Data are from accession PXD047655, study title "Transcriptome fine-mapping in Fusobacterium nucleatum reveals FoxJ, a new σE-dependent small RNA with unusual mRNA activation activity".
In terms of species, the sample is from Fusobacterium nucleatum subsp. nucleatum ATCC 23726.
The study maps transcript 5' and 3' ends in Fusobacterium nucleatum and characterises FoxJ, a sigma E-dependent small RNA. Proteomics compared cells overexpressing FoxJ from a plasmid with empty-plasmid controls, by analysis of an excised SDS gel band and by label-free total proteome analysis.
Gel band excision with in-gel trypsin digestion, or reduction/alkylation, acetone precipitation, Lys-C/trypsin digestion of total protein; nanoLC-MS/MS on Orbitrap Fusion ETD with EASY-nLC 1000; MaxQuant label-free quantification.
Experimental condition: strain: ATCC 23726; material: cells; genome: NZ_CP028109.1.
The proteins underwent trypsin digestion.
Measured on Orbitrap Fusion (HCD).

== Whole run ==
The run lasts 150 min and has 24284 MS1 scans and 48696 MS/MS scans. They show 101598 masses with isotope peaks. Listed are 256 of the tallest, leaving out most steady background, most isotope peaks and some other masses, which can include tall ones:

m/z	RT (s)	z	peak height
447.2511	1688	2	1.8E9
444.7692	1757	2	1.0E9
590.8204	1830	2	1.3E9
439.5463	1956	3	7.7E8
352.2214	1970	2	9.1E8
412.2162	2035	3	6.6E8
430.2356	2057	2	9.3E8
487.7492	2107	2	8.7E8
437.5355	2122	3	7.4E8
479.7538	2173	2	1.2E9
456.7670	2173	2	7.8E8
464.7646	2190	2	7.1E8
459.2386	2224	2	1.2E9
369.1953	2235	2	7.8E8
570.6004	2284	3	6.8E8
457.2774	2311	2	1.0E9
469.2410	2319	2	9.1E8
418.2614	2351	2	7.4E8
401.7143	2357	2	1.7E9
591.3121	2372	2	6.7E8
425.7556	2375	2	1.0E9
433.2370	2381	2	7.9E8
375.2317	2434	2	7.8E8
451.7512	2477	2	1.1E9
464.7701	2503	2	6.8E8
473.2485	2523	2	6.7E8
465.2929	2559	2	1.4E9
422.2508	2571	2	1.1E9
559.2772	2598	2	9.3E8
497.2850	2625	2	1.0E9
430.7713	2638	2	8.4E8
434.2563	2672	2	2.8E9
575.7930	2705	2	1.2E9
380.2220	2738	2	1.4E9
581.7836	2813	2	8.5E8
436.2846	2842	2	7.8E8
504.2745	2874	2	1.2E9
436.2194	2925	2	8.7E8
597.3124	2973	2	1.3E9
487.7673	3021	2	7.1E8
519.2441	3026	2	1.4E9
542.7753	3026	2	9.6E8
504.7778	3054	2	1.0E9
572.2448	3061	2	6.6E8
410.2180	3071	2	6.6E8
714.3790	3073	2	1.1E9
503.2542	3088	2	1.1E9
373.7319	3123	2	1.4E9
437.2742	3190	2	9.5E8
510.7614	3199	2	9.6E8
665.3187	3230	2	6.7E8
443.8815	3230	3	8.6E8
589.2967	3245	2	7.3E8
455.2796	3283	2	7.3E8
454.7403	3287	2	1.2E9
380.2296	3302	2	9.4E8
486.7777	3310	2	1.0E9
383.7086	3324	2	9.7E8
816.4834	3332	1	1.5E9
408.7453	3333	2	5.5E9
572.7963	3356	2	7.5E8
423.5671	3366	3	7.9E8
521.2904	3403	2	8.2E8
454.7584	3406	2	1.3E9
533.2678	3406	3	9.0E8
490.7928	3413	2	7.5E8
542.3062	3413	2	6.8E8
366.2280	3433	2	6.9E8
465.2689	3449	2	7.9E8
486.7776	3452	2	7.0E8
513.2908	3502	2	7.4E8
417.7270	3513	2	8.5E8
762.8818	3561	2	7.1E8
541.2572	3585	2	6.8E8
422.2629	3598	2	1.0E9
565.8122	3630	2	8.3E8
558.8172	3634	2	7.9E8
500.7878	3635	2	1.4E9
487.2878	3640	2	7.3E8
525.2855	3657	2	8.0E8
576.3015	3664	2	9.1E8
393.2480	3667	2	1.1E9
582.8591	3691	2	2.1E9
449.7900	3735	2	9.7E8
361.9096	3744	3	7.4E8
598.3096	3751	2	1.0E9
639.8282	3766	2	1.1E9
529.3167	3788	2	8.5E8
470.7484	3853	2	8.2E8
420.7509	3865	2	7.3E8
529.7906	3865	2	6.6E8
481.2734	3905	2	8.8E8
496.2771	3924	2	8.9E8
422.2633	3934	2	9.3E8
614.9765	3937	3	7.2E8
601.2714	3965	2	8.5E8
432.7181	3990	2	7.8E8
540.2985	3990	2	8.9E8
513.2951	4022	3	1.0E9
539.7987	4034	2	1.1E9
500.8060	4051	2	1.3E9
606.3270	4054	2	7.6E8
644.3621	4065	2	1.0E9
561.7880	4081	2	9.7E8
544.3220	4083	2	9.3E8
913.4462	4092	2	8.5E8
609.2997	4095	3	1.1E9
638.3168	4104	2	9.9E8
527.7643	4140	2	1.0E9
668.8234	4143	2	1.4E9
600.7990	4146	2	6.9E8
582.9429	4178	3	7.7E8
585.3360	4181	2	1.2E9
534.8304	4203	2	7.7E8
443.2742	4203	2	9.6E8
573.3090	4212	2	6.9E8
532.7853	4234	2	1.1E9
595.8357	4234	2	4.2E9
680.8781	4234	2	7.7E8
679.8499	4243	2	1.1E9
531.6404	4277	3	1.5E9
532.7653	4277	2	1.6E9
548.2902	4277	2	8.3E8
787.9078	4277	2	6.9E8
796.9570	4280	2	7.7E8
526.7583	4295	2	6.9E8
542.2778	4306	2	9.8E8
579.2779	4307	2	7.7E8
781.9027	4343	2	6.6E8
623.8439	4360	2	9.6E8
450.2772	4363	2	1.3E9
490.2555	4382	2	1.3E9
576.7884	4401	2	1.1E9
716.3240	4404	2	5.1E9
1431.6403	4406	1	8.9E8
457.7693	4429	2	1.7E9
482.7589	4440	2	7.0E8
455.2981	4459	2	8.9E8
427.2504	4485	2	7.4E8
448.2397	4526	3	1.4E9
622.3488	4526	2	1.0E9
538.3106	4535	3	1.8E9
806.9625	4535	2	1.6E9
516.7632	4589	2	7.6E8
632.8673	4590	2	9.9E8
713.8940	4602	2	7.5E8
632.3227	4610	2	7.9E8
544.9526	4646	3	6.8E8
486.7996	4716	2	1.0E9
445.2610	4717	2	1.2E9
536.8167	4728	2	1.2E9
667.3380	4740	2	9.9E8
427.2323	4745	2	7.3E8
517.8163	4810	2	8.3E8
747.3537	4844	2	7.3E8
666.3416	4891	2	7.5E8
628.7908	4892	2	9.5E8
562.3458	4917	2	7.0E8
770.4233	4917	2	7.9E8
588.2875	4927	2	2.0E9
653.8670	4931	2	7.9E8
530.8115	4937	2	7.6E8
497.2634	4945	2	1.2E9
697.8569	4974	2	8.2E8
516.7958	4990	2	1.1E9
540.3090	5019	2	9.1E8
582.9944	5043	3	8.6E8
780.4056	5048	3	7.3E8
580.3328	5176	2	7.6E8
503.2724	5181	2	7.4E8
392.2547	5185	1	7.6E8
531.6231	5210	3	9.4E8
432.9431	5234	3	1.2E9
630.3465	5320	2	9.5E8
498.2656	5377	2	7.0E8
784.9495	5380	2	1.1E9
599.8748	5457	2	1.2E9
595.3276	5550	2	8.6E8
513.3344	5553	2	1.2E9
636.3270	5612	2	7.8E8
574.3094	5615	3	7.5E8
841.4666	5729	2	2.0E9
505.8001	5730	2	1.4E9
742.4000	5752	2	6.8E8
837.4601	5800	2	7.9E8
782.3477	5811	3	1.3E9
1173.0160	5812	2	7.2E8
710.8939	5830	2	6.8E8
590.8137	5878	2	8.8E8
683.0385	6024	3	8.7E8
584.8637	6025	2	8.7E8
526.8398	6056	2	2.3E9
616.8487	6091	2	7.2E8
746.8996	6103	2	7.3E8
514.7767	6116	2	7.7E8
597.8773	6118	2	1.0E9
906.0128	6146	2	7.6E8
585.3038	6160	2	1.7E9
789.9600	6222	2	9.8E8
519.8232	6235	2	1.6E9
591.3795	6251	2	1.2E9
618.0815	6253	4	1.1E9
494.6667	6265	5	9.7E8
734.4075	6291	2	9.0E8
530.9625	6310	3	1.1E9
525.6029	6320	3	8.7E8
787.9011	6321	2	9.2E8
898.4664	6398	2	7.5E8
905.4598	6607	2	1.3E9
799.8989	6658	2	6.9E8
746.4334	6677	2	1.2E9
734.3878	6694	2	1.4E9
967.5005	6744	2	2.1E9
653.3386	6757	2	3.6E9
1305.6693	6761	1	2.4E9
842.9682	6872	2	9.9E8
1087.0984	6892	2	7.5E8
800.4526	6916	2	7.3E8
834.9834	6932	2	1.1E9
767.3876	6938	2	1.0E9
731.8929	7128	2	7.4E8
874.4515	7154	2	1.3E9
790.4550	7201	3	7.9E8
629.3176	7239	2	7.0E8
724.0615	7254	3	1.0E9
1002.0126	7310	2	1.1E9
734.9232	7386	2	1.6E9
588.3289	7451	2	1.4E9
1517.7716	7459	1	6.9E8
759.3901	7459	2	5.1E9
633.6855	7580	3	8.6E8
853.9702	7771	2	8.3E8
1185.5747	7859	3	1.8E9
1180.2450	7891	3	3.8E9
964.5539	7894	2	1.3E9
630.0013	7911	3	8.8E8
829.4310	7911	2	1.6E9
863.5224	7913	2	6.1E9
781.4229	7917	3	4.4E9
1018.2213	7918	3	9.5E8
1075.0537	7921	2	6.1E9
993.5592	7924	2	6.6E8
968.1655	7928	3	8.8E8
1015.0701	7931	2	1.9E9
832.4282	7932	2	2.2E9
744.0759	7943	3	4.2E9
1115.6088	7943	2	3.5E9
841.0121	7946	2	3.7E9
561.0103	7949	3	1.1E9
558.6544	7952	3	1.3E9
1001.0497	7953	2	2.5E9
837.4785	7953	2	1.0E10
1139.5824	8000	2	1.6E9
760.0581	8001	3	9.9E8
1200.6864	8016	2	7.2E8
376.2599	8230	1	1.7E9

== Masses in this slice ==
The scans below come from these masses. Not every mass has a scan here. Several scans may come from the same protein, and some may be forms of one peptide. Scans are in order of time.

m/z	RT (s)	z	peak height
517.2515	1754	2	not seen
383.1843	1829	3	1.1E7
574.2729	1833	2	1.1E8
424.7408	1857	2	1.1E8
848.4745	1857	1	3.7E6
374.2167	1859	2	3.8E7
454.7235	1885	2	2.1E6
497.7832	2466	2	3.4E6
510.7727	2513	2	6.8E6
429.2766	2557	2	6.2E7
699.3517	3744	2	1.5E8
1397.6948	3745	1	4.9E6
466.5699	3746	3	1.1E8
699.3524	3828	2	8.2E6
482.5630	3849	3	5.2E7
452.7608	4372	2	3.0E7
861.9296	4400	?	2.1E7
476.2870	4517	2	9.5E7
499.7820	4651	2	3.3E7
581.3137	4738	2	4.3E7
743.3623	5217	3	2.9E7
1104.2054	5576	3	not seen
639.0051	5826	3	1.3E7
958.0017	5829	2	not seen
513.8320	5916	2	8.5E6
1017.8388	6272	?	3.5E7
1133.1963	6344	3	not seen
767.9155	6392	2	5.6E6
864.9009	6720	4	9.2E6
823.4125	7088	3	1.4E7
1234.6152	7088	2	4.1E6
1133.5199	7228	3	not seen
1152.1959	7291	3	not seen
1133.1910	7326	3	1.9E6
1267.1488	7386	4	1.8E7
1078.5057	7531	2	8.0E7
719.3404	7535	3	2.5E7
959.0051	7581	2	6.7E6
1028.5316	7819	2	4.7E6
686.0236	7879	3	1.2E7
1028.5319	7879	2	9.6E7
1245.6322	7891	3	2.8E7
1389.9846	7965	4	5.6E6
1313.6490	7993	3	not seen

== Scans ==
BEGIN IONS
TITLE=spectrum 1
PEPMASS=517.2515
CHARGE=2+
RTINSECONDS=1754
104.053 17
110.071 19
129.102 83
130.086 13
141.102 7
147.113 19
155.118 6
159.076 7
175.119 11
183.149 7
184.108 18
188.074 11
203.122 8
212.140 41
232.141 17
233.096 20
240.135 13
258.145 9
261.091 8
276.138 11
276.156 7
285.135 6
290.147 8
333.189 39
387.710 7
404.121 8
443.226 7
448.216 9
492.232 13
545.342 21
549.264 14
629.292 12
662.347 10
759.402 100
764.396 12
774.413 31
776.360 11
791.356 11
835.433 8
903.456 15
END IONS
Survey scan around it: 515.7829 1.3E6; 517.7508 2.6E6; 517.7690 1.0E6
Sequences that fit:
#1 GTVFHSEEK, probability 99%
Source protein: Rubredoxin (rbr, D5RD91)
Peak assignments: 110.071 = imm H; 129.102 = y1-H2O; 130.086 = y1-NH3; 147.113 = y1; 159.076 = b2; 240.135 = b3-H2O; 258.145 = b3; 276.156 = y2; 492.232 = y4; 776.360 = y6

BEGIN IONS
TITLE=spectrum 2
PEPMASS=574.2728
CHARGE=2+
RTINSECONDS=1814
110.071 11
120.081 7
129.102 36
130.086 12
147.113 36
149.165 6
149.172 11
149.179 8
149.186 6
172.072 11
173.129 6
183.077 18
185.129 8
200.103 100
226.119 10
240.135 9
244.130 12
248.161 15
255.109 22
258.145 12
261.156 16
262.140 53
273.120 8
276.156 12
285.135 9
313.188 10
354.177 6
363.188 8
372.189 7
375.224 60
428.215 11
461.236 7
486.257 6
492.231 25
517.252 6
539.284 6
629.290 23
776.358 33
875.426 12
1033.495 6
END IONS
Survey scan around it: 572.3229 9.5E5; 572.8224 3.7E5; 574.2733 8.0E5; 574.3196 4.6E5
Relative to scan 1, this peptide measures about 114.04 Da heavier. The peaks in common include scan 1's y1, y2, y4 and y6. Moved by the same mass: scan 1's b2 to 273.120 (b3 here), b3 to 372.189 (b4 here).
Sequences that fit:
#1 NGTVFHSEEK, probability 99%
Source protein: Rubredoxin (rbr, D5RD91)
Peak assignments: 110.071 = imm H; 120.081 = imm F; 129.102 = y1-H2O; 130.086 = y1-NH3; 147.113 = y1; 172.072 = b2; 255.109 = b3-H2O; 258.145 = y2-H2O; 273.120 = b3; 276.156 = y2; 354.177 = b4-H2O; 372.189 = b4; 492.231 = y4; 517.252 = y9^2; 629.290 = y5; 776.358 = y6; 875.426 = y7; 1033.495 = y9

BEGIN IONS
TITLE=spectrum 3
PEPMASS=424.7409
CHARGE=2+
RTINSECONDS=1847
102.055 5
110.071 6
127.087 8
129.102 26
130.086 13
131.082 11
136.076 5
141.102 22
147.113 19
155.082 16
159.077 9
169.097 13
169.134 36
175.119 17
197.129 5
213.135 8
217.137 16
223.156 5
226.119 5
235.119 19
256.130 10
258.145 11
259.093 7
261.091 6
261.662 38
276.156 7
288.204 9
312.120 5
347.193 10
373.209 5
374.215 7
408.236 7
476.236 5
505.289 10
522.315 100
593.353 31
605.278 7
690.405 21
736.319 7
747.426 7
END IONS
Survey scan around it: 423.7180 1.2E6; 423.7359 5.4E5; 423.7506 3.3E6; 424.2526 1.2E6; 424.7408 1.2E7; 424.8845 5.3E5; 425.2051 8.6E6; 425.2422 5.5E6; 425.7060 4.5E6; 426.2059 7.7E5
Sequences that fit:
#1 TGPAPHIR, probability 99%
Source protein: Ion-translocating oxidoreductase complex subunit D (rnfD, D5RF79)
Peak assignments: 110.071 = imm H; 127.087 = int GP-CO; 131.082 = a2; 141.102 = int PA-CO; 155.082 = int GP; 159.077 = b2; 169.097 = int PA; 175.119 = y1; 226.119 = int GPA; 235.119 = int PH; 256.130 = b3; 261.662 = y4^2; 288.204 = y2; 374.215 = y7^2; 408.236 = y3-NH3; 505.289 = y4-NH3; 522.315 = y4; 593.353 = y5; 690.405 = y6; 747.426 = y7

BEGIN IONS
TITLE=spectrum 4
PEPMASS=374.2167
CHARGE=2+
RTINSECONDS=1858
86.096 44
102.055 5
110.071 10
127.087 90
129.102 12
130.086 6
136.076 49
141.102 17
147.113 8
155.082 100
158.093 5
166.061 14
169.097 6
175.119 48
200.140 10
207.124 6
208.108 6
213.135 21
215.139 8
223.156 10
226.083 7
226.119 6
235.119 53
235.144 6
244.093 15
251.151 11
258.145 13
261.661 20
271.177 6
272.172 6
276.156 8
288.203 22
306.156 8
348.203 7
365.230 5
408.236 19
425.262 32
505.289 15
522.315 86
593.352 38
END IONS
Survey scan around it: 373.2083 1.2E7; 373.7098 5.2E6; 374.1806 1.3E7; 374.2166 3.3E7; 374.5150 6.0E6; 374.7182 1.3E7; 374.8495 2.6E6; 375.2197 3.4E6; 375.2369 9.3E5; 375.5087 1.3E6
Relative to scan 3, the neutral mass is about 101.05 Da lighter. The two peak together, so the shorter may have broken off the longer in the ion source. Shared peaks include that scan's y1, y2, y4, y4^2 and y5. Shifted by that mass: scan 3's b3 to 155.082 (b2 here).
Sequences that fit:
#1 GPAPHIR, probability 98%
Source protein: Ion-translocating oxidoreductase complex subunit D (rnfD, D5RF79)
Peak assignments: 86.096 = imm L/I; 110.071 = imm H; 127.087 = a2; 141.102 = int PA-CO; 155.082 = b2; 158.093 = y1-NH3; 169.097 = int PA; 175.119 = y1; 207.124 = int PH-CO; 208.108 = b3-H2O; 223.156 = int HI-CO; 226.119 = b3; 235.119 = int PH; 251.151 = int HI; 261.661 = y4^2; 271.177 = y2-NH3; 288.203 = y2; 306.156 = int APH; 348.203 = int PHI; 408.236 = y3-NH3; 425.262 = y3; 505.289 = y4-NH3; 522.315 = y4; 593.352 = y5

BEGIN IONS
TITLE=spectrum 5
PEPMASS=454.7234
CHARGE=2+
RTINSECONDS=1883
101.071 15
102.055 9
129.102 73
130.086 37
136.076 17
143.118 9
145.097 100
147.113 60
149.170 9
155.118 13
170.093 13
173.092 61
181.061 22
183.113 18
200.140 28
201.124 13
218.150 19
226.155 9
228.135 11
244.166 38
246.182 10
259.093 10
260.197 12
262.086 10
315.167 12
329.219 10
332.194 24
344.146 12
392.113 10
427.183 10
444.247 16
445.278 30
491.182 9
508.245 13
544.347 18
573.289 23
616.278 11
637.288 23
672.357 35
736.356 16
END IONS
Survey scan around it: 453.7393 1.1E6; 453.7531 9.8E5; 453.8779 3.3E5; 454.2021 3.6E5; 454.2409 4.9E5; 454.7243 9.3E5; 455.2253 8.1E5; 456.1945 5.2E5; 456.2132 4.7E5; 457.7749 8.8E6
Sequences that fit:
#1 TAVEDM(ox)VK, probability 99%
Source protein: Uncharacterized protein (HMPREF0397_0674, D5RBT9)
Peak assignments: 102.055 = imm E; 129.102 = y1-H2O; 130.086 = y1-NH3; 145.097 = a2; 147.113 = y1; 173.092 = b2; 244.166 = a3; 246.182 = y2; 329.219 = y3-CH4SO; 344.146 = int VED; 392.113 = int EDM(ox); 444.247 = y4-CH4SO; 491.182 = int VEDM(ox); 508.245 = y4; 573.289 = y5-CH4SO; 637.288 = y5; 672.357 = y6-CH4SO; 736.356 = y6

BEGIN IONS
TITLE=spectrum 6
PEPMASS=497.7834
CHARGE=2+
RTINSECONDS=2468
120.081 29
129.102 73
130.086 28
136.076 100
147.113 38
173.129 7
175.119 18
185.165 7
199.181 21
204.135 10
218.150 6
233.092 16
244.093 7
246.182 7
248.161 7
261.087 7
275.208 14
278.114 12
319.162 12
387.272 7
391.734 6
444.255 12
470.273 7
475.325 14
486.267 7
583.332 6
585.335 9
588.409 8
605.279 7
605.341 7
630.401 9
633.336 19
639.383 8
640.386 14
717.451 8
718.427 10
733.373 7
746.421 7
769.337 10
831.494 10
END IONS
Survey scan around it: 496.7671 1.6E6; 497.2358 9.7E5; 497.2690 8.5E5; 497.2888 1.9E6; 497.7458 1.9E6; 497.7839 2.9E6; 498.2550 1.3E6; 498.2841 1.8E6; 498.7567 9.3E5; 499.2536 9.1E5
Sequences that fit:
#1 YNEISIKK, probability 99%
Source protein: Type III pantothenate kinase (coaX, Q8RFE4)
Peak assignments: 129.102 = y1-H2O; 130.086 = y1-NH3; 136.076 = imm Y; 147.113 = y1; 261.087 = b2-NH3; 275.208 = y2; 278.114 = b2; 475.325 = y4; 588.409 = y5; 717.451 = y6; 831.494 = y7

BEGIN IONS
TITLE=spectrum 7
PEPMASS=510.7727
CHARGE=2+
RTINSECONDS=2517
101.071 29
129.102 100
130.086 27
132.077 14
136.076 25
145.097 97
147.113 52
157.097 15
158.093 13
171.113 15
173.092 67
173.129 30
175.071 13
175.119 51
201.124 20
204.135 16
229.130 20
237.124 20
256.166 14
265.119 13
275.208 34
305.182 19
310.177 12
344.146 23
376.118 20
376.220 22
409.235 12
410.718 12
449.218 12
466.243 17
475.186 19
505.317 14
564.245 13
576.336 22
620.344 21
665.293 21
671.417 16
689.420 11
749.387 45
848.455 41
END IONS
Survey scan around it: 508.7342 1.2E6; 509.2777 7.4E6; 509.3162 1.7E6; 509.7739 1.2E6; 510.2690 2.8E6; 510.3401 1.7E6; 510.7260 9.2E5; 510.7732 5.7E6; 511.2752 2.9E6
Against scan 5, the neutral mass is about 112.10 Da heavier. The peaks in common include that scan's b2 and y1. Shifted by that mass: that scan's y4 to 620.344 (y5 here), y5 to 749.387 (y6 here), y6 to 848.455 (y7 here).
Sequences that fit:
#1 TAVEDMVKK, probability 99%
Source protein: Uncharacterized protein (HMPREF0397_0674, D5RBT9)
Peak assignments: 129.102 = y1-H2O; 130.086 = y1-NH3; 145.097 = a2; 147.113 = y1; 173.092 = b2; 275.208 = y2; 344.146 = int VED; 376.118 = int EDM; 475.186 = int VEDM; 505.317 = y4; 620.344 = y5; 749.387 = y6; 848.455 = y7

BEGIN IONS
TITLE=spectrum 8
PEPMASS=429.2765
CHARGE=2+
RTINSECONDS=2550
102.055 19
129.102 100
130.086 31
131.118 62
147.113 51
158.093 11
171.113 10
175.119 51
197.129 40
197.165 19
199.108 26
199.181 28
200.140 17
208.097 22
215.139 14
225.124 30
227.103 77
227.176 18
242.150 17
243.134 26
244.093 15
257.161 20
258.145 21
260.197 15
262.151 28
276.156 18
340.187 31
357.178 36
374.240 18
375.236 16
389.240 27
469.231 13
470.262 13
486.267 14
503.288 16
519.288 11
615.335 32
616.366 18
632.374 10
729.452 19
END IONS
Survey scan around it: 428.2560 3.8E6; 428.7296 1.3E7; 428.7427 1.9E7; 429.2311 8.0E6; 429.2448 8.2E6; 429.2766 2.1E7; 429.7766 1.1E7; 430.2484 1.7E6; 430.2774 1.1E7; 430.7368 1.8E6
Sequences that fit:
#1 KLLENIK, probability 40%
#2 KLIENLK, probability 40%
#3 IKINLEK, probability 10%
Source protein: Rubredoxin (rbr, D5RD91)
Peak assignments under the best match: 102.055 = imm E; 129.102 = y1-H2O; 130.086 = y1-NH3; 147.113 = y1; 260.197 = y2; 374.240 = y3; 503.288 = y4; 616.366 = y5; 729.452 = y6

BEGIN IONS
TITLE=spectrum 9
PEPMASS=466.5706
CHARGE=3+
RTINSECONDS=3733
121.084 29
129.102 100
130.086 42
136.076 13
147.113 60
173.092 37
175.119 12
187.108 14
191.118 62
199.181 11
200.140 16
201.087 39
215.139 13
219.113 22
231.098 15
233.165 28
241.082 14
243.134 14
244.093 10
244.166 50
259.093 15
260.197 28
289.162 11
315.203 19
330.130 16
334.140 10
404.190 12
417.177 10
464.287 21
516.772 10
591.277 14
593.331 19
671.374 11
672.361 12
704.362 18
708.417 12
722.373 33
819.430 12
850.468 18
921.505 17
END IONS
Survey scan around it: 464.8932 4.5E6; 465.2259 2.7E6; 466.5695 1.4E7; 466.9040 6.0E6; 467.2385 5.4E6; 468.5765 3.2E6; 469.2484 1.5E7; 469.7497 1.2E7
Sequences that fit:
#1 FAEEAKEEGFLK, probability 99%
Source protein: Rubredoxin (rbr, D5RD91)
Peak assignments: 129.102 = y1-H2O; 130.086 = y1-NH3; 147.113 = y1; 191.118 = a2; 219.113 = b2; 260.197 = y2; 330.130 = int AEE; 334.140 = int EGF; 464.287 = y4; 516.772 = y9-H2O^2; 593.331 = y5; 704.362 = y6-H2O; 722.373 = y6; 850.468 = y7; 921.505 = y8

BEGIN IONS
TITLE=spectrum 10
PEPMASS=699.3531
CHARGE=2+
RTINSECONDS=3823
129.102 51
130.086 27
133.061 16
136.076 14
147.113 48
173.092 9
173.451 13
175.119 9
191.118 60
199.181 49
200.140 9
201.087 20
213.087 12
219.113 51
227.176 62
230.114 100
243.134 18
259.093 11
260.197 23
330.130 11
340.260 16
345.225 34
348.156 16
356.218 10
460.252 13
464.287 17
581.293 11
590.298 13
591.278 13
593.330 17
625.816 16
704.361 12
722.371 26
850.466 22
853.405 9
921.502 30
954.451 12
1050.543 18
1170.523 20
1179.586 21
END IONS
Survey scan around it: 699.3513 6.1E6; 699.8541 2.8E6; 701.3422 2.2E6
The same neutral mass as scan 9, in a different charge state. The peaks in common include scan 9's b2, y1, y2, y4, y5, y6, y7 and y8.
Sequences that fit:
#1 FAEEAKEEGFLK, probability 99%
Source protein: Rubredoxin (rbr, D5RD91)
Peak assignments: 129.102 = y1-H2O; 130.086 = y1-NH3; 147.113 = y1; 173.092 = int AE-CO; 191.118 = a2; 200.140 = int AK; 201.087 = int AE; 219.113 = b2; 259.093 = int EE; 260.197 = y2; 330.130 = int AEE; 348.156 = b3; 464.287 = y4; 581.293 = y10-H2O^2; 590.298 = y10^2; 593.330 = y5; 625.816 = y11^2; 704.361 = y6-H2O; 722.371 = y6; 850.466 = y7; 921.502 = y8; 1050.543 = y9; 1179.586 = y10

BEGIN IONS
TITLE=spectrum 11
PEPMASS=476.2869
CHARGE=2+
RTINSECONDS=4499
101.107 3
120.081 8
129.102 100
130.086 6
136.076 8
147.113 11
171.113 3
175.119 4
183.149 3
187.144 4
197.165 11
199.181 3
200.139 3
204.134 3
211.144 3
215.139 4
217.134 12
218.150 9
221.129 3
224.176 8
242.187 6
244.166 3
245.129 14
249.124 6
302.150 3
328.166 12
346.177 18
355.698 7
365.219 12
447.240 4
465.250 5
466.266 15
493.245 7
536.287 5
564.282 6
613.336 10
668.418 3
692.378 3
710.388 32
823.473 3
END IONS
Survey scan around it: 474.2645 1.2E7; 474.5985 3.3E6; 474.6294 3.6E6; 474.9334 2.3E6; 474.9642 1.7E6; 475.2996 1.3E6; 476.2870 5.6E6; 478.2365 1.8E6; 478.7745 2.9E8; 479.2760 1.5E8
Sequences that fit:
#1 KLPFTFAK, probability 50%
#2 KIPFTFAK, probability 50%
Source protein: Type III pantothenate kinase (coaX, Q8RFE4)
Peak assignments under the best match: 101.107 = a1; 120.081 = imm F; 129.102 = y1-H2O; 130.086 = y1-NH3; 147.113 = y1; 200.139 = y2-H2O; 218.150 = y2; 224.176 = b2-H2O; 242.187 = b2; 328.166 = int PFT-H2O; 346.177 = int PFT; 355.698 = y6^2; 365.219 = y3; 466.266 = y4; 493.245 = int PFTF; 564.282 = int PFTFA; 613.336 = y5; 692.378 = y6-H2O; 710.388 = y6; 823.473 = y7

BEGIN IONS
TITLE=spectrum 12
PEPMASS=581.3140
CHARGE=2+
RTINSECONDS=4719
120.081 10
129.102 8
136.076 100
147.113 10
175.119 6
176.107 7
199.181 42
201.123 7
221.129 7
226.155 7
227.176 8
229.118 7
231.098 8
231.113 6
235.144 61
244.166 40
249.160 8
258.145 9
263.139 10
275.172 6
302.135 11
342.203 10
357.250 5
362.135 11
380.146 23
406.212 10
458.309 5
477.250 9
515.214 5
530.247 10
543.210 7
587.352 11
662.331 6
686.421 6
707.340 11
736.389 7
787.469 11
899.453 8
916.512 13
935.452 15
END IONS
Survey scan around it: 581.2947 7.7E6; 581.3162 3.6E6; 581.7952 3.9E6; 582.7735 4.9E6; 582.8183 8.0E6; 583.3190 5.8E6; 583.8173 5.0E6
Sequences that fit:
#1 IIDITEAMQK, probability 99%
Source protein: Type III pantothenate kinase (coaX, Q8RFE4)
Peak assignments: 129.102 = y1-H2O; 147.113 = y1; 199.181 = a2; 227.176 = b2; 258.145 = y2-NH3; 275.172 = y2; 302.135 = int TEA; 342.203 = b3; 406.212 = y3; 477.250 = y4; 707.340 = y6; 935.452 = y8

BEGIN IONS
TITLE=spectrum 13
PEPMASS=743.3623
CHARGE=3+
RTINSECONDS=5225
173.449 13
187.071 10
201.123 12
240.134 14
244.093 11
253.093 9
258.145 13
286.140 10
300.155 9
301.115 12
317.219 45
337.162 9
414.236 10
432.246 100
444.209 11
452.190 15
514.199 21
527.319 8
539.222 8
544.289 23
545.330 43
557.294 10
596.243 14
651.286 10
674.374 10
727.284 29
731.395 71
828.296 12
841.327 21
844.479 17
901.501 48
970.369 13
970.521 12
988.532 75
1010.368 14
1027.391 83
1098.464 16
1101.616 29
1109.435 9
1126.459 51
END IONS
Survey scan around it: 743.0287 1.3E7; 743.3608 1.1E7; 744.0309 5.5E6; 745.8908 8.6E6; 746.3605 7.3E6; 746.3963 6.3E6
Sequences that fit: no confident match

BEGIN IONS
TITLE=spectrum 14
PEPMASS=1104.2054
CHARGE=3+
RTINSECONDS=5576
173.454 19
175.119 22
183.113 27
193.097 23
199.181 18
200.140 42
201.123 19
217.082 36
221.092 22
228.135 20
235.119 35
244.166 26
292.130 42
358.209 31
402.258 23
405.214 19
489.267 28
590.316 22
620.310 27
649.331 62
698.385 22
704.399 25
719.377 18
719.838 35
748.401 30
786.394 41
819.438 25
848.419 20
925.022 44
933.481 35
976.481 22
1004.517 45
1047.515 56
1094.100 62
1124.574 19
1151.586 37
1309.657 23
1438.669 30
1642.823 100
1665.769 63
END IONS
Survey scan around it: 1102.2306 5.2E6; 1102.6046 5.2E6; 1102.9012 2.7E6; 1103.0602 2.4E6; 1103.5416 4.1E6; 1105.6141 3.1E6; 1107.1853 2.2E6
Sequences that fit: unidentified

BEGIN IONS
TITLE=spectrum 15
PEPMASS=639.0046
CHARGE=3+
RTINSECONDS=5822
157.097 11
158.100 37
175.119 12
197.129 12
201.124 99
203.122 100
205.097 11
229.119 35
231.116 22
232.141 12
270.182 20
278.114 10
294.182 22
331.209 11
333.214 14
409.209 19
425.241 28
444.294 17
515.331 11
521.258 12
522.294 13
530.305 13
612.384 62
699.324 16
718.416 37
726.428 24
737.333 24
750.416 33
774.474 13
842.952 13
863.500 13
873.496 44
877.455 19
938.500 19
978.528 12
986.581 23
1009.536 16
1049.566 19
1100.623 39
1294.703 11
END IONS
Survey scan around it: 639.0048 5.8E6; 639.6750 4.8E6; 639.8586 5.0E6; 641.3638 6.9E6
Sequences that fit:
#1 MVYGGLGHNIFNPALVGR, probability 99%
Source protein: Ion-translocating oxidoreductase complex subunit D (rnfD, D5RF79)
Peak assignments: 157.097 = int VG; 175.119 = y1; 203.122 = a2; 231.116 = b2; 232.141 = y2; 270.182 = int LVG; 278.114 = int YGG; 331.209 = y3; 444.294 = y4; 515.331 = y5; 612.384 = y6; 726.428 = y7; 842.952 = y16^2; 873.496 = y8; 986.581 = y9; 1100.623 = y10; 1294.703 = y12

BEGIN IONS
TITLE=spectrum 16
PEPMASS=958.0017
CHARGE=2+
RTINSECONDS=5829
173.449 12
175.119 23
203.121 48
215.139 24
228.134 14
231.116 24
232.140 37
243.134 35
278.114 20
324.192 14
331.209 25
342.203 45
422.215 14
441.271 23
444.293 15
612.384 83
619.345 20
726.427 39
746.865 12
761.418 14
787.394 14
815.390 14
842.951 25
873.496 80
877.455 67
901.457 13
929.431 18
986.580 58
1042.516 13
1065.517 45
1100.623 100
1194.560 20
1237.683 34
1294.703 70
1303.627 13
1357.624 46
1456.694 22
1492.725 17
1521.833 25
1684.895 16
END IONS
Same neutral mass as scan 15, at another charge and at about the same time. Shared peaks include that scan's y4, y6, y7, y8, y9, y10, y12 and y16^2.
Sequences that fit:
#1 MVYGGLGHNIFNPALVGR, probability 99%
Source protein: Ion-translocating oxidoreductase complex subunit D (rnfD, D5RF79)
Peak assignments: 175.119 = y1; 203.121 = a2; 228.134 = int NI; 231.116 = b2; 232.140 = y2; 278.114 = int YGG; 331.209 = y3; 422.215 = int LGHN; 444.293 = y4; 612.384 = y6; 619.345 = y11^2; 726.427 = y7; 761.418 = y15^2; 787.394 = a8; 815.390 = b8; 842.951 = y16^2; 873.496 = y8; 929.431 = b9; 986.580 = y9; 1042.516 = b10; 1100.623 = y10; 1237.683 = y11; 1294.703 = y12; 1303.627 = b12; 1521.833 = y15; 1684.895 = y16

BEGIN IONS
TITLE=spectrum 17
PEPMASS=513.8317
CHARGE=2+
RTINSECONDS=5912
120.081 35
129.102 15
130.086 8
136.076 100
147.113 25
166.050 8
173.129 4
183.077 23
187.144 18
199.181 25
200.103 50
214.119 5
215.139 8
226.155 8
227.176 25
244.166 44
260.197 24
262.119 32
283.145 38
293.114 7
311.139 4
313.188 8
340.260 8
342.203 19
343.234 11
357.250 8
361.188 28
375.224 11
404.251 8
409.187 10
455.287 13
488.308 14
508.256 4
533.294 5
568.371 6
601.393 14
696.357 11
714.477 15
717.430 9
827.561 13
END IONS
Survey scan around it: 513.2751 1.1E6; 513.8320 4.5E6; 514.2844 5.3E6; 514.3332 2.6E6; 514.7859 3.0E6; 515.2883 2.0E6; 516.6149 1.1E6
Sequences that fit:
#1 AQIIILDLK, probability 99%
Source protein: Holliday junction branch migration complex subunit RuvA (ruvA, Q8REJ7)
Peak assignments: 129.102 = y1-H2O; 130.086 = y1-NH3; 147.113 = y1; 183.077 = b2-NH3; 200.103 = b2; 260.197 = y2; 313.188 = b3; 340.260 = int III; 342.203 = int ILD; 375.224 = y3; 455.287 = int IILD; 488.308 = y4; 601.393 = y5; 714.477 = y6; 827.561 = y7

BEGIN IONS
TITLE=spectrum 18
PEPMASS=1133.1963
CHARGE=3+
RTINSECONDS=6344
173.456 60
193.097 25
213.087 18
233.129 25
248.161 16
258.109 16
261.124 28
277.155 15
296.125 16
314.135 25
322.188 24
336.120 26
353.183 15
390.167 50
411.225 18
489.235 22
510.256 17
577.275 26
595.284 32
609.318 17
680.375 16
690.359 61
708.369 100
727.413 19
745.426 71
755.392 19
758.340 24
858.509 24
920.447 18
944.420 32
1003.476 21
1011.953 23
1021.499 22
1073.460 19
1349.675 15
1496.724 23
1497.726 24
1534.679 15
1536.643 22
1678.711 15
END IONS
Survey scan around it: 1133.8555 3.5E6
Sequences that fit:
#1 ALHGDTIPDTLTNLADAAAGENYEWTDMYTK, probability 90%
Source protein: Rubredoxin (rbr, D5RD91)
Peak assignments: 213.087 = int PD; 248.161 = y2; 258.109 = int ADA; 296.125 = int PDT-H2O; 314.135 = int PDT; 322.188 = b3; 411.225 = y3; 577.275 = b6-H2O; 595.284 = b6; 609.318 = b12-H2O^2; 680.375 = a7; 690.359 = b7-H2O; 708.369 = b7; 758.340 = y6; 920.447 = b9; 944.420 = y7; 1021.499 = b10; 1073.460 = y8; 1349.675 = b13; 1536.643 = y12; 1678.711 = y14

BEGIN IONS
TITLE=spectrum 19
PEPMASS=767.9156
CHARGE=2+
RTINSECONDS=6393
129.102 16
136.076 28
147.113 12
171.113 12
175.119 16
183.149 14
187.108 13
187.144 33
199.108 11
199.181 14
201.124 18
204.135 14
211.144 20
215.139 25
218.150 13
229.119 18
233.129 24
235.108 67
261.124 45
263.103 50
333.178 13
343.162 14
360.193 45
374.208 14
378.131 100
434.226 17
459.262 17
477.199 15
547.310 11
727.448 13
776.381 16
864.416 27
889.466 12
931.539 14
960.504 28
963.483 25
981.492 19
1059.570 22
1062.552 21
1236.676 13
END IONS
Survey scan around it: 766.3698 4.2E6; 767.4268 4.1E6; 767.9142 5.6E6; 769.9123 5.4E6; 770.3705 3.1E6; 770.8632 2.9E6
Sequences that fit:
#1 IPYVVVGTMEELGK, probability 99%
Source protein: DUF448 domain-containing protein (HMPREF0397_1277, D5RDJ2)
Peak assignments: 129.102 = y1-H2O; 136.076 = imm Y; 147.113 = y1; 183.149 = a2; 187.108 = y2-NH3; 204.135 = y2; 211.144 = b2; 360.193 = int PYV; 374.208 = b3; 459.262 = int PYVV; 864.416 = y8; 963.483 = y9; 1062.552 = y10
Probable second peptide in the scan: DFDVVAINDLTDAK/2 at m/z 768.39, with 218.150 = y2; 263.103 = b2; 333.178 = y3; 378.131 = b3; 434.226 = y4; 477.199 = b4; 547.310 = y5; 776.381 = y7; 889.466 = y8; 960.504 = y9; 1059.570 = y10

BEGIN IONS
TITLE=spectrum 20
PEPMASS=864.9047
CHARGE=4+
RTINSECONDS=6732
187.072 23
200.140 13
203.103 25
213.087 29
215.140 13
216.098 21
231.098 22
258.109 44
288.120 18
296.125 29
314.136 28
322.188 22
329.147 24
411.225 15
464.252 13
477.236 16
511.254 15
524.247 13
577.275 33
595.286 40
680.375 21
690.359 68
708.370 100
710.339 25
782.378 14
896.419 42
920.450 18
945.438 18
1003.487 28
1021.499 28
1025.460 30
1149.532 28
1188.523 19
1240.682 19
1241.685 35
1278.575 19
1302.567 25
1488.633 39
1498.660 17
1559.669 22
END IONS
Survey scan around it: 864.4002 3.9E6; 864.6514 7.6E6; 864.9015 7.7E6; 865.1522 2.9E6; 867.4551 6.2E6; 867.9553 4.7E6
Sequences that fit:
#1 ALHGDTIPDTLTNLAEAVAGENYEWTDM(ox)YTK at M+1, probability 50%
Source protein: a variant or close relative of Rubredoxin (rbr, D5RD91), if the peptide is right
Peak assignments: 258.109 = int AGE; 296.125 = int PDT-H2O; 314.136 = int PDT; 322.188 = b3; 411.225 = y3; 511.254 = b10^2; 577.275 = b6-H2O; 595.286 = b6; 680.375 = a7; 690.359 = b7-H2O; 708.370 = b7; 710.339 = y6-CH4SO; 896.419 = y7-CH4SO; 920.450 = b9; 1003.487 = b10-H2O; 1021.499 = b10; 1025.460 = y8-CH4SO; 1188.523 = y9-CH4SO; 1302.567 = y10-CH4SO; 1488.633 = y12-CH4SO; 1559.669 = y13-CH4SO

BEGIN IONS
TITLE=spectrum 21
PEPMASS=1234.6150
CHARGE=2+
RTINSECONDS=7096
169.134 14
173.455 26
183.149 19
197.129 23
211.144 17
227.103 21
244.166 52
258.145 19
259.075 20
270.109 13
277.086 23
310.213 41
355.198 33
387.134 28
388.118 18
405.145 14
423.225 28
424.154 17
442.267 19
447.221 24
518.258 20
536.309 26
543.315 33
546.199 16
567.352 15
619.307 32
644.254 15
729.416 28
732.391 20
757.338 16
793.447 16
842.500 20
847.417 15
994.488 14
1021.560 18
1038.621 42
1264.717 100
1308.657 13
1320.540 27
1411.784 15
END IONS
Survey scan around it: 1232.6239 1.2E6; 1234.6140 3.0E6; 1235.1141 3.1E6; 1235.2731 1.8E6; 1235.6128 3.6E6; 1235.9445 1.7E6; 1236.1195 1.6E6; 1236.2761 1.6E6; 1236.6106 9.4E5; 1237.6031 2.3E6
Sequences that fit:
#1 IAKEEGYEQIAELFDITAGNEK, probability 90%
Source protein: Rubredoxin (rbr, D5RD91)
Peak assignments: 258.145 = y2-H2O; 442.267 = b4; 447.221 = y4; 518.258 = y5; 619.307 = y6; 732.391 = y7; 847.417 = y8; 994.488 = y9

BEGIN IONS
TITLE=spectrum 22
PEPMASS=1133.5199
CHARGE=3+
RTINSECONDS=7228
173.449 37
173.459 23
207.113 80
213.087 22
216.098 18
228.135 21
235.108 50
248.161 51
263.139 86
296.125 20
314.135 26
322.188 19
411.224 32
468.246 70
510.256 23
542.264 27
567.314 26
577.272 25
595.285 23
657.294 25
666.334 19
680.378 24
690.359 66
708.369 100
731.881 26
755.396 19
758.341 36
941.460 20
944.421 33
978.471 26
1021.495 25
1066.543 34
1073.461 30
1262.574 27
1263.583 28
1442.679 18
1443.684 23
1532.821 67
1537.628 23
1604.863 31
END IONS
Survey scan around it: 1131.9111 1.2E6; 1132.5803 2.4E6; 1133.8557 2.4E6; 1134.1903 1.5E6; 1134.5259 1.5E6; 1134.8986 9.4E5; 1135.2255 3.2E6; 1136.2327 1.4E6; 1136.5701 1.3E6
Relative to scan 18, this peptide measures about 0.97 Da heavier. Recurring here: scan 18's b6, b7, b10, y2, y3, y6, y7 and y8. Moved by the same mass: scan 18's y12 to 1537.628.
Sequences that fit:
#1 ALHGDTIPDTLTNLADAAAGEN(deam)YEWTDMYTK, probability 80%
Source protein: Rubredoxin (rbr, D5RD91), if the peptide is right
Peak assignments: 213.087 = int PD; 216.098 = int TN; 228.135 = int NL; 248.161 = y2; 296.125 = int PDT-H2O; 314.135 = int PDT; 322.188 = b3; 411.224 = y3; 542.264 = y4; 577.272 = b6-H2O; 595.285 = b6; 657.294 = y5; 666.334 = b13-H2O^2; 680.378 = a7; 690.359 = b7-H2O; 708.369 = b7; 731.881 = b14^2; 758.341 = y6; 944.421 = y7; 1021.495 = b10; 1073.461 = y8; 1537.628 = y12

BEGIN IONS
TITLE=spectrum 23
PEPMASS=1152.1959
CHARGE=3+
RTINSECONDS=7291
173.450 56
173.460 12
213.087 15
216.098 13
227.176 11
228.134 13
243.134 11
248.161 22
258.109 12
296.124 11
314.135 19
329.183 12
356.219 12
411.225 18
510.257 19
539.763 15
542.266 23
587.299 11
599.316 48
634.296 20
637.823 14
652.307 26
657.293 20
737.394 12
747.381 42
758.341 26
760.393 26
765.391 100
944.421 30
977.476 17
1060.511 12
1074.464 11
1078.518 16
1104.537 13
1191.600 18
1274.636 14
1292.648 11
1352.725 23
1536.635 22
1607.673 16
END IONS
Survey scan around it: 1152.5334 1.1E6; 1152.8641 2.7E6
Against scan 18, this peptide measures about 57.00 Da heavier. Shared peaks include that scan's y2, y3, y6, y7 and y12. Shifted by that mass: scan 18's b10 to 1078.518.
Sequences that fit:
#1 ALH(cam)GDTIPDTLTNLADAAAGENYEWTDMYTK, probability 50%
#2 (cam)-ALHGDTIPDTLTNLADAAAGENYEWTDMYTK, probability 20%
Source protein: Rubredoxin (rbr, D5RD91), if the peptide is right
Peak assignments under the best match: 213.087 = int PD; 216.098 = int TN; 228.134 = int NL; 248.161 = y2; 258.109 = int ADA; 296.124 = int PDT-H2O; 314.135 = int PDT; 329.183 = int LTN; 411.225 = y3; 539.763 = b10^2; 542.266 = y4; 587.299 = b11-H2O^2; 634.296 = b6-H2O; 637.823 = b12-H2O^2; 652.307 = b6; 657.293 = y5; 737.394 = a7; 747.381 = b7-H2O; 758.341 = y6; 760.393 = b14^2; 765.391 = b7; 944.421 = y7; 977.476 = b9; 1060.511 = b10-H2O; 1078.518 = b10; 1191.600 = b11; 1274.636 = b12-H2O; 1292.648 = b12; 1536.635 = y12; 1607.673 = y13

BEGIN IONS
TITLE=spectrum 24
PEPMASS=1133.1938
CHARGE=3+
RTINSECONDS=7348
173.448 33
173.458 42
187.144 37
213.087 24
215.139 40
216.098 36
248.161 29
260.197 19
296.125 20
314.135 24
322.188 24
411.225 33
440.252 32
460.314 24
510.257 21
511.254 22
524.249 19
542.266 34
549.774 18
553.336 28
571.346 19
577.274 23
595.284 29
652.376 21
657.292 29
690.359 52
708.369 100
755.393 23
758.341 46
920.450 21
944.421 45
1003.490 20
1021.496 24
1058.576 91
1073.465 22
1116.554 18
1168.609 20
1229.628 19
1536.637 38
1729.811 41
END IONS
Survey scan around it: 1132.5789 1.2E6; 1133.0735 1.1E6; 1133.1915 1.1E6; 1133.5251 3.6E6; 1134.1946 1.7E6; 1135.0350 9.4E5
The same precursor as scan 18, but 17 min later. The peaks in common include scan 18's b9, b10, y2, y3, y6, y7, y8 and y12.
Sequences that fit:
#1 ALHGDTIPDTLTNLADAAAGENYEWTDMYTK, probability 90%
Source protein: Rubredoxin (rbr, D5RD91)
Peak assignments: 187.144 = int TI-CO; 213.087 = int PD; 215.139 = int TI; 216.098 = int TN; 248.161 = y2; 296.125 = int PDT-H2O; 314.135 = int PDT; 322.188 = b3; 411.225 = y3; 511.254 = b10^2; 542.266 = y4; 577.274 = b6-H2O; 595.284 = b6; 657.292 = y5; 690.359 = b7-H2O; 708.369 = b7; 758.341 = y6; 920.450 = b9; 944.421 = y7; 1003.490 = b10-H2O; 1021.496 = b10; 1073.465 = y8; 1536.637 = y12

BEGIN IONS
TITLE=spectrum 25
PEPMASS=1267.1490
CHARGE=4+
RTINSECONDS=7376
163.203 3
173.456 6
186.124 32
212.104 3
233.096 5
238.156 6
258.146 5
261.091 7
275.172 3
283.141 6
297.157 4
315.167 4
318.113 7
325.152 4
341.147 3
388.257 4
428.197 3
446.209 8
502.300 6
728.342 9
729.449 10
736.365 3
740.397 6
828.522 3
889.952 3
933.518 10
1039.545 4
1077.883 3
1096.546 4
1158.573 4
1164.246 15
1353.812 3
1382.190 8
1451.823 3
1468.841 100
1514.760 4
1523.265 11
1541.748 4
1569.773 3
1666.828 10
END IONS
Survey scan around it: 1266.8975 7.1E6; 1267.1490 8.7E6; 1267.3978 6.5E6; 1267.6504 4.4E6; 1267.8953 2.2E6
Sequences that fit: none found

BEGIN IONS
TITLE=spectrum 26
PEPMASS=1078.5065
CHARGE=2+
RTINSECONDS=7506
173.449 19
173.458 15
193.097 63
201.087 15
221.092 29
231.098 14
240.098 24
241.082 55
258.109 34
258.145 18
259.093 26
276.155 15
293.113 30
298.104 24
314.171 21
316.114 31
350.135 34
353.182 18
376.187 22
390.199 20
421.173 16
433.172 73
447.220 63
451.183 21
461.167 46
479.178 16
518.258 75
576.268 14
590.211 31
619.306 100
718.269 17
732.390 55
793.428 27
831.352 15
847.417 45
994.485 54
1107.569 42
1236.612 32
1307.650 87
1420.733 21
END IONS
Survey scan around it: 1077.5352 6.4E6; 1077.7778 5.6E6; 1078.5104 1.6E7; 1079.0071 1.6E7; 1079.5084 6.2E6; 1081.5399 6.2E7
Against scan 21, the neutral mass is about 312.22 Da lighter. Shared peaks include that scan's y4, y5, y6, y7, y8 and y9.
Sequences that fit:
#1 EEGYEQIAELFDITAGNEK, probability 99%
Source protein: Rubredoxin (rbr, D5RD91)
Peak assignments: 193.097 = int GY-CO; 201.087 = int AE; 221.092 = int GY; 231.098 = a2; 240.098 = int EQ-H2O; 241.082 = b2-H2O; 258.109 = int EQ; 258.145 = y2-H2O; 259.093 = b2; 276.155 = y2; 293.113 = int YE; 298.104 = b3-H2O; 314.171 = int IAE; 316.114 = b3; 350.135 = int EGY; 376.187 = int LFD; 390.199 = y3; 421.173 = int YEQ; 447.220 = y4; 451.183 = a4; 461.167 = b4-H2O; 479.178 = b4; 518.258 = y5; 590.211 = b5-H2O; 619.306 = y6; 718.269 = b6-H2O; 732.390 = y7; 831.352 = b7-H2O; 847.417 = y8; 994.485 = y9; 1107.569 = y10; 1236.612 = y11; 1307.650 = y12; 1420.733 = y13

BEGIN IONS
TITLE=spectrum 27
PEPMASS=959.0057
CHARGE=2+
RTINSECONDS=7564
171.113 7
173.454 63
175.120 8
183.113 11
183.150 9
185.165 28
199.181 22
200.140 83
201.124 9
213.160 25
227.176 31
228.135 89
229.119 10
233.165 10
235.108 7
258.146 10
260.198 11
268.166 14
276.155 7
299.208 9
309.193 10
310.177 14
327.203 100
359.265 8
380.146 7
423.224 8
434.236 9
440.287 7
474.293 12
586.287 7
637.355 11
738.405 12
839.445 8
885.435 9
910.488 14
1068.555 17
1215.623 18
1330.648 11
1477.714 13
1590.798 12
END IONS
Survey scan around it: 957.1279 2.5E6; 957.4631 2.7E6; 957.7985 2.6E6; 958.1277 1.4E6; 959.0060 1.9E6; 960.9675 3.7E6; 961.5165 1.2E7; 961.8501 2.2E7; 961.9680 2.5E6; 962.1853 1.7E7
Sequences that fit:
#1 NLVIFDFGTATTYDVLK, probability 99%
Source protein: Type III pantothenate kinase (coaX, Q8RFE4)
Peak assignments: 185.165 = int LV-CO; 200.140 = a2; 213.160 = int LV; 228.135 = b2; 260.198 = y2; 299.208 = a3; 309.193 = b3-H2O; 310.177 = b3-NH3; 327.203 = b3; 359.265 = y3; 380.146 = int TYD; 440.287 = b4; 474.293 = y4; 637.355 = y5; 738.405 = y6; 839.445 = y7; 910.488 = y8; 1068.555 = y10; 1215.623 = y11; 1330.648 = y12; 1477.714 = y13; 1590.798 = y14

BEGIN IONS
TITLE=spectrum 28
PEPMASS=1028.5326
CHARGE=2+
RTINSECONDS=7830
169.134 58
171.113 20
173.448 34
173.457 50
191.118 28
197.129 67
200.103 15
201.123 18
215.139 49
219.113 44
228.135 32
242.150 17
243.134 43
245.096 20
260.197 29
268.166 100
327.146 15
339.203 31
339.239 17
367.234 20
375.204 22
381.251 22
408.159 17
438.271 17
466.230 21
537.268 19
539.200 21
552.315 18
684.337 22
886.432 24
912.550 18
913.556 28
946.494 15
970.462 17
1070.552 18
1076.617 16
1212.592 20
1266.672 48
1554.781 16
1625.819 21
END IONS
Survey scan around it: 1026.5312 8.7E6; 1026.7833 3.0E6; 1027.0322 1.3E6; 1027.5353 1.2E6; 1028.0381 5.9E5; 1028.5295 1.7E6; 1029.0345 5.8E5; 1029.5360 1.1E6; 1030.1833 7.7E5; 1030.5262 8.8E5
Sequences that fit:
#1 AFVQASWPVAITTFAFDGK, probability 90%
Source protein: Ion-translocating oxidoreductase complex subunit D (rnfD, D5RF79)
Peak assignments: 191.118 = a2; 219.113 = b2; 466.230 = y4; 537.268 = y5; 684.337 = y6; 886.432 = y8; 1070.552 = y10; 1266.672 = y12

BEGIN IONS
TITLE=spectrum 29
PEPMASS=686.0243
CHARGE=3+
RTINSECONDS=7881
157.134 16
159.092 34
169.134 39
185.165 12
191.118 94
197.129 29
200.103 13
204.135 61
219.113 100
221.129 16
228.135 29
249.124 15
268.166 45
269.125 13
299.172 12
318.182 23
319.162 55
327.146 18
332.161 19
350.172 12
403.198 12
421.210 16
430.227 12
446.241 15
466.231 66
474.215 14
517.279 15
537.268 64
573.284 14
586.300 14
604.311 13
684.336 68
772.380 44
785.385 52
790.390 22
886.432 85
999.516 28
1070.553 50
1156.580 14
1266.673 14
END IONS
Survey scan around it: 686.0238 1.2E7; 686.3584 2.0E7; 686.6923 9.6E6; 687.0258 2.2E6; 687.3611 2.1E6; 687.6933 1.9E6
Same neutral mass as scan 28, at another charge. The peaks in common include that scan's b2, y4, y5, y6, y8, y10 and y12.
Sequences that fit:
#1 AFVQASWPVAITTFAFDGK, probability 99%
Source protein: Ion-translocating oxidoreductase complex subunit D (rnfD, D5RF79)
Peak assignments: 159.092 = imm W; 169.134 = int PV-CO; 191.118 = a2; 197.129 = int PV; 200.103 = int QA; 204.135 = y2; 219.113 = b2; 221.129 = int TF-CO; 228.135 = int VQ; 249.124 = int TF; 268.166 = int PVA; 299.172 = int VQA; 318.182 = b3; 319.162 = y3; 332.161 = int TTF-H2O; 350.172 = int TTF; 421.210 = int TTFA; 446.241 = b4; 466.231 = y4; 517.279 = b5; 537.268 = y5; 586.300 = b6-H2O; 604.311 = b6; 684.336 = y6; 772.380 = b7-H2O; 785.385 = y7; 790.390 = b7; 886.432 = y8; 999.516 = y9; 1070.553 = y10; 1266.673 = y12

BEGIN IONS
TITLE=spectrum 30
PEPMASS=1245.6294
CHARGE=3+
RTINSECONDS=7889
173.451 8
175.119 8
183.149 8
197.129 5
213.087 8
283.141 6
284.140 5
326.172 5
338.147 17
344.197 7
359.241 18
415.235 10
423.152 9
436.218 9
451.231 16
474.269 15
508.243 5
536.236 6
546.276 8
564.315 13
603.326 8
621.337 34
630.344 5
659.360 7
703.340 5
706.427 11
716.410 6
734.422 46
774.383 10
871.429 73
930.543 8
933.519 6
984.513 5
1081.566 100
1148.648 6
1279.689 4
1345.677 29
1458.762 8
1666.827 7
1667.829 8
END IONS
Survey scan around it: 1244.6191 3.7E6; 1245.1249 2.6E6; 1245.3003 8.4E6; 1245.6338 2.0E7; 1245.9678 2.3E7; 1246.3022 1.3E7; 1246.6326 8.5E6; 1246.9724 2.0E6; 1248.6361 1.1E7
Sequences that fit:
#1 GKLKNLTYTEEETVSM(ox)DMLEDLVLALEGLGYNK at M+2, probability 20%
#2 GKLKNLTYTEEETVSMDM(ox)LEDLVLALEGLGYNK at M+2, probability 15%
Source protein: Holliday junction branch migration complex subunit RuvA (ruvA, Q8REJ7), if the peptide is right
Peak assignments under the best match: 326.172 = y6^2; 630.344 = b11-H2O^2; 1148.648 = b10

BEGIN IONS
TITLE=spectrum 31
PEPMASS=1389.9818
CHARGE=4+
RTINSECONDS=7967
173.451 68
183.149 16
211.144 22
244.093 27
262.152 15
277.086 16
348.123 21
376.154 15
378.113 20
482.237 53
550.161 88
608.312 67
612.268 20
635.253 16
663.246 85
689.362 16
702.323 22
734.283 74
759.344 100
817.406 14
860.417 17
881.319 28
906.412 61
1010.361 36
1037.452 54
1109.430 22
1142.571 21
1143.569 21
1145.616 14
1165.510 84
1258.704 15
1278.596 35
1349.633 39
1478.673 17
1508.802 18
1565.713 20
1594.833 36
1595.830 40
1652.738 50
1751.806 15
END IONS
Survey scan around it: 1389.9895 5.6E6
Sequences that fit: not identified

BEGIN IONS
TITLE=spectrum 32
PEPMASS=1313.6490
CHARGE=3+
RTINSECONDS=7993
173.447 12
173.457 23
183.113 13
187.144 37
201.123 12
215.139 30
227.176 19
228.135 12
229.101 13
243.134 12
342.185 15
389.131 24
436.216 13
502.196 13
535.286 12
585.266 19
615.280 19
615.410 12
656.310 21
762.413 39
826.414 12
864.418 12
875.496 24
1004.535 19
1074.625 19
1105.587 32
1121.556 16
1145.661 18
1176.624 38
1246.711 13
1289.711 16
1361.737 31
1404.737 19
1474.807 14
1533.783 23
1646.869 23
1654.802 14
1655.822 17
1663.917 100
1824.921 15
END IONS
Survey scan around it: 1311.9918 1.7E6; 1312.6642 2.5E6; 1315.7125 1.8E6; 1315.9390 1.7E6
Sequences that fit: unidentified

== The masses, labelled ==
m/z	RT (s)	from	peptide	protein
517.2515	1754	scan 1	GTVFHSEEK	rbr
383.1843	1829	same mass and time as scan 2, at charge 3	NGTVFHSEEK	rbr
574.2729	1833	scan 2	NGTVFHSEEK	rbr
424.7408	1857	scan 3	TGPAPHIR	rnfD
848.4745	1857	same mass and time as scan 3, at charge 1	TGPAPHIR	rnfD
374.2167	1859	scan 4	GPAPHIR	rnfD
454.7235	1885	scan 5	TAVEDM(ox)VK	Uncharacterized protein (D5RBT9)
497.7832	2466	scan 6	YNEISIKK	coaX
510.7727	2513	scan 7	TAVEDMVKK	Uncharacterized protein (D5RBT9)
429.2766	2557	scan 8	KLLENIK (I or L uncertain)	rbr
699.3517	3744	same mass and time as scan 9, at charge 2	FAEEAKEEGFLK	rbr
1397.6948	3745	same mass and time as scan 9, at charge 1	FAEEAKEEGFLK	rbr
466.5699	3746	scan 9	FAEEAKEEGFLK	rbr
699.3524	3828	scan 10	FAEEAKEEGFLK	rbr
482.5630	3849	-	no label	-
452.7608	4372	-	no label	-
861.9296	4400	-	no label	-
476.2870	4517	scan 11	KLPFTFAK (I or L uncertain)	coaX
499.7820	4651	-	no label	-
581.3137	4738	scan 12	IIDITEAMQK	coaX
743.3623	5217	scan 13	no label	-
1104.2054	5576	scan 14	no label	-
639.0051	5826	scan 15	MVYGGLGHNIFNPALVGR	rnfD
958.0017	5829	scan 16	MVYGGLGHNIFNPALVGR	rnfD
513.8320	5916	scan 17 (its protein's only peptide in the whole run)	AQIIILDLK	ruvA (rests on one peptide)
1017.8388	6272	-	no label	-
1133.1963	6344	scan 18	ALHGDTIPDTLTNLADAAAGENYEWTDMYTK	rbr
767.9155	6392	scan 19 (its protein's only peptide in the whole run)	IPYVVVGTMEELGK	DUF448 domain-containing protein (D5RDJ2) (rests on one peptide)
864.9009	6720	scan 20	ALHGDTIPDTLTNLAEAVAGENYEWTDM(ox)YTK at M+1 (uncertain)	a variant or close relative of rbr, if the peptide is right
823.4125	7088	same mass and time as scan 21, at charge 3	IAKEEGYEQIAELFDITAGNEK	rbr
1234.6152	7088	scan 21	IAKEEGYEQIAELFDITAGNEK	rbr
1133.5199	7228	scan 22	ALHGDTIPDTLTNLADAAAGEN(deam)YEWTDMYTK (uncertain)	rbr, if the peptide is right
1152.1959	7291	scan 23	ALH(cam)GDTIPDTLTNLADAAAGENYEWTDMYTK (uncertain)	rbr, if the peptide is right
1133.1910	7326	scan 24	ALHGDTIPDTLTNLADAAAGENYEWTDMYTK	rbr
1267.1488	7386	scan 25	no label	-
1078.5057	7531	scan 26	EEGYEQIAELFDITAGNEK	rbr
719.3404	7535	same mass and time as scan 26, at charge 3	EEGYEQIAELFDITAGNEK	rbr
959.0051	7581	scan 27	NLVIFDFGTATTYDVLK	coaX
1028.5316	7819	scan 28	AFVQASWPVAITTFAFDGK	rnfD
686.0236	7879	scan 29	AFVQASWPVAITTFAFDGK	rnfD
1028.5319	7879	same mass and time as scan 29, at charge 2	AFVQASWPVAITTFAFDGK	rnfD
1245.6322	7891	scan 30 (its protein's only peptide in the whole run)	GKLKNLTYTEEETVSM(ox)DMLEDLVLALEGLGYNK at M+2 (only a guess)	ruvA, if the peptide is right (rests on one peptide)
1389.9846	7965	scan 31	no label	-
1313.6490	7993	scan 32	no label	-

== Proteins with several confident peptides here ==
- Scans 1, 2, 8, 9, 10, 18, 21, 24 and 26: 7 peptides of Rubredoxin (rbr, D5RD91). These scans cover residues 40-61, 70-112 and 133-149 of its 187 residues. Scans 20, 22 and 23 may belong here too.
- Scans 3, 4, 15, 16, 28 and 29: 4 peptides of Ion-translocating oxidoreductase complex subunit D (rnfD, D5RF79). These scans cover residues 7-14 and 111-147 of its 314 residues.
- Scans 5 and 7: 2 peptides of Uncharacterized protein (HMPREF0397_0674, D5RBT9). These scans cover residues 86-94 of its 144 residues.
- Scans 6, 11, 12 and 27: 4 peptides of Type III pantothenate kinase (coaX, Q8RFE4). These scans cover residues 50-57, 94-101, 113-122 and 127-143 of its 256 residues.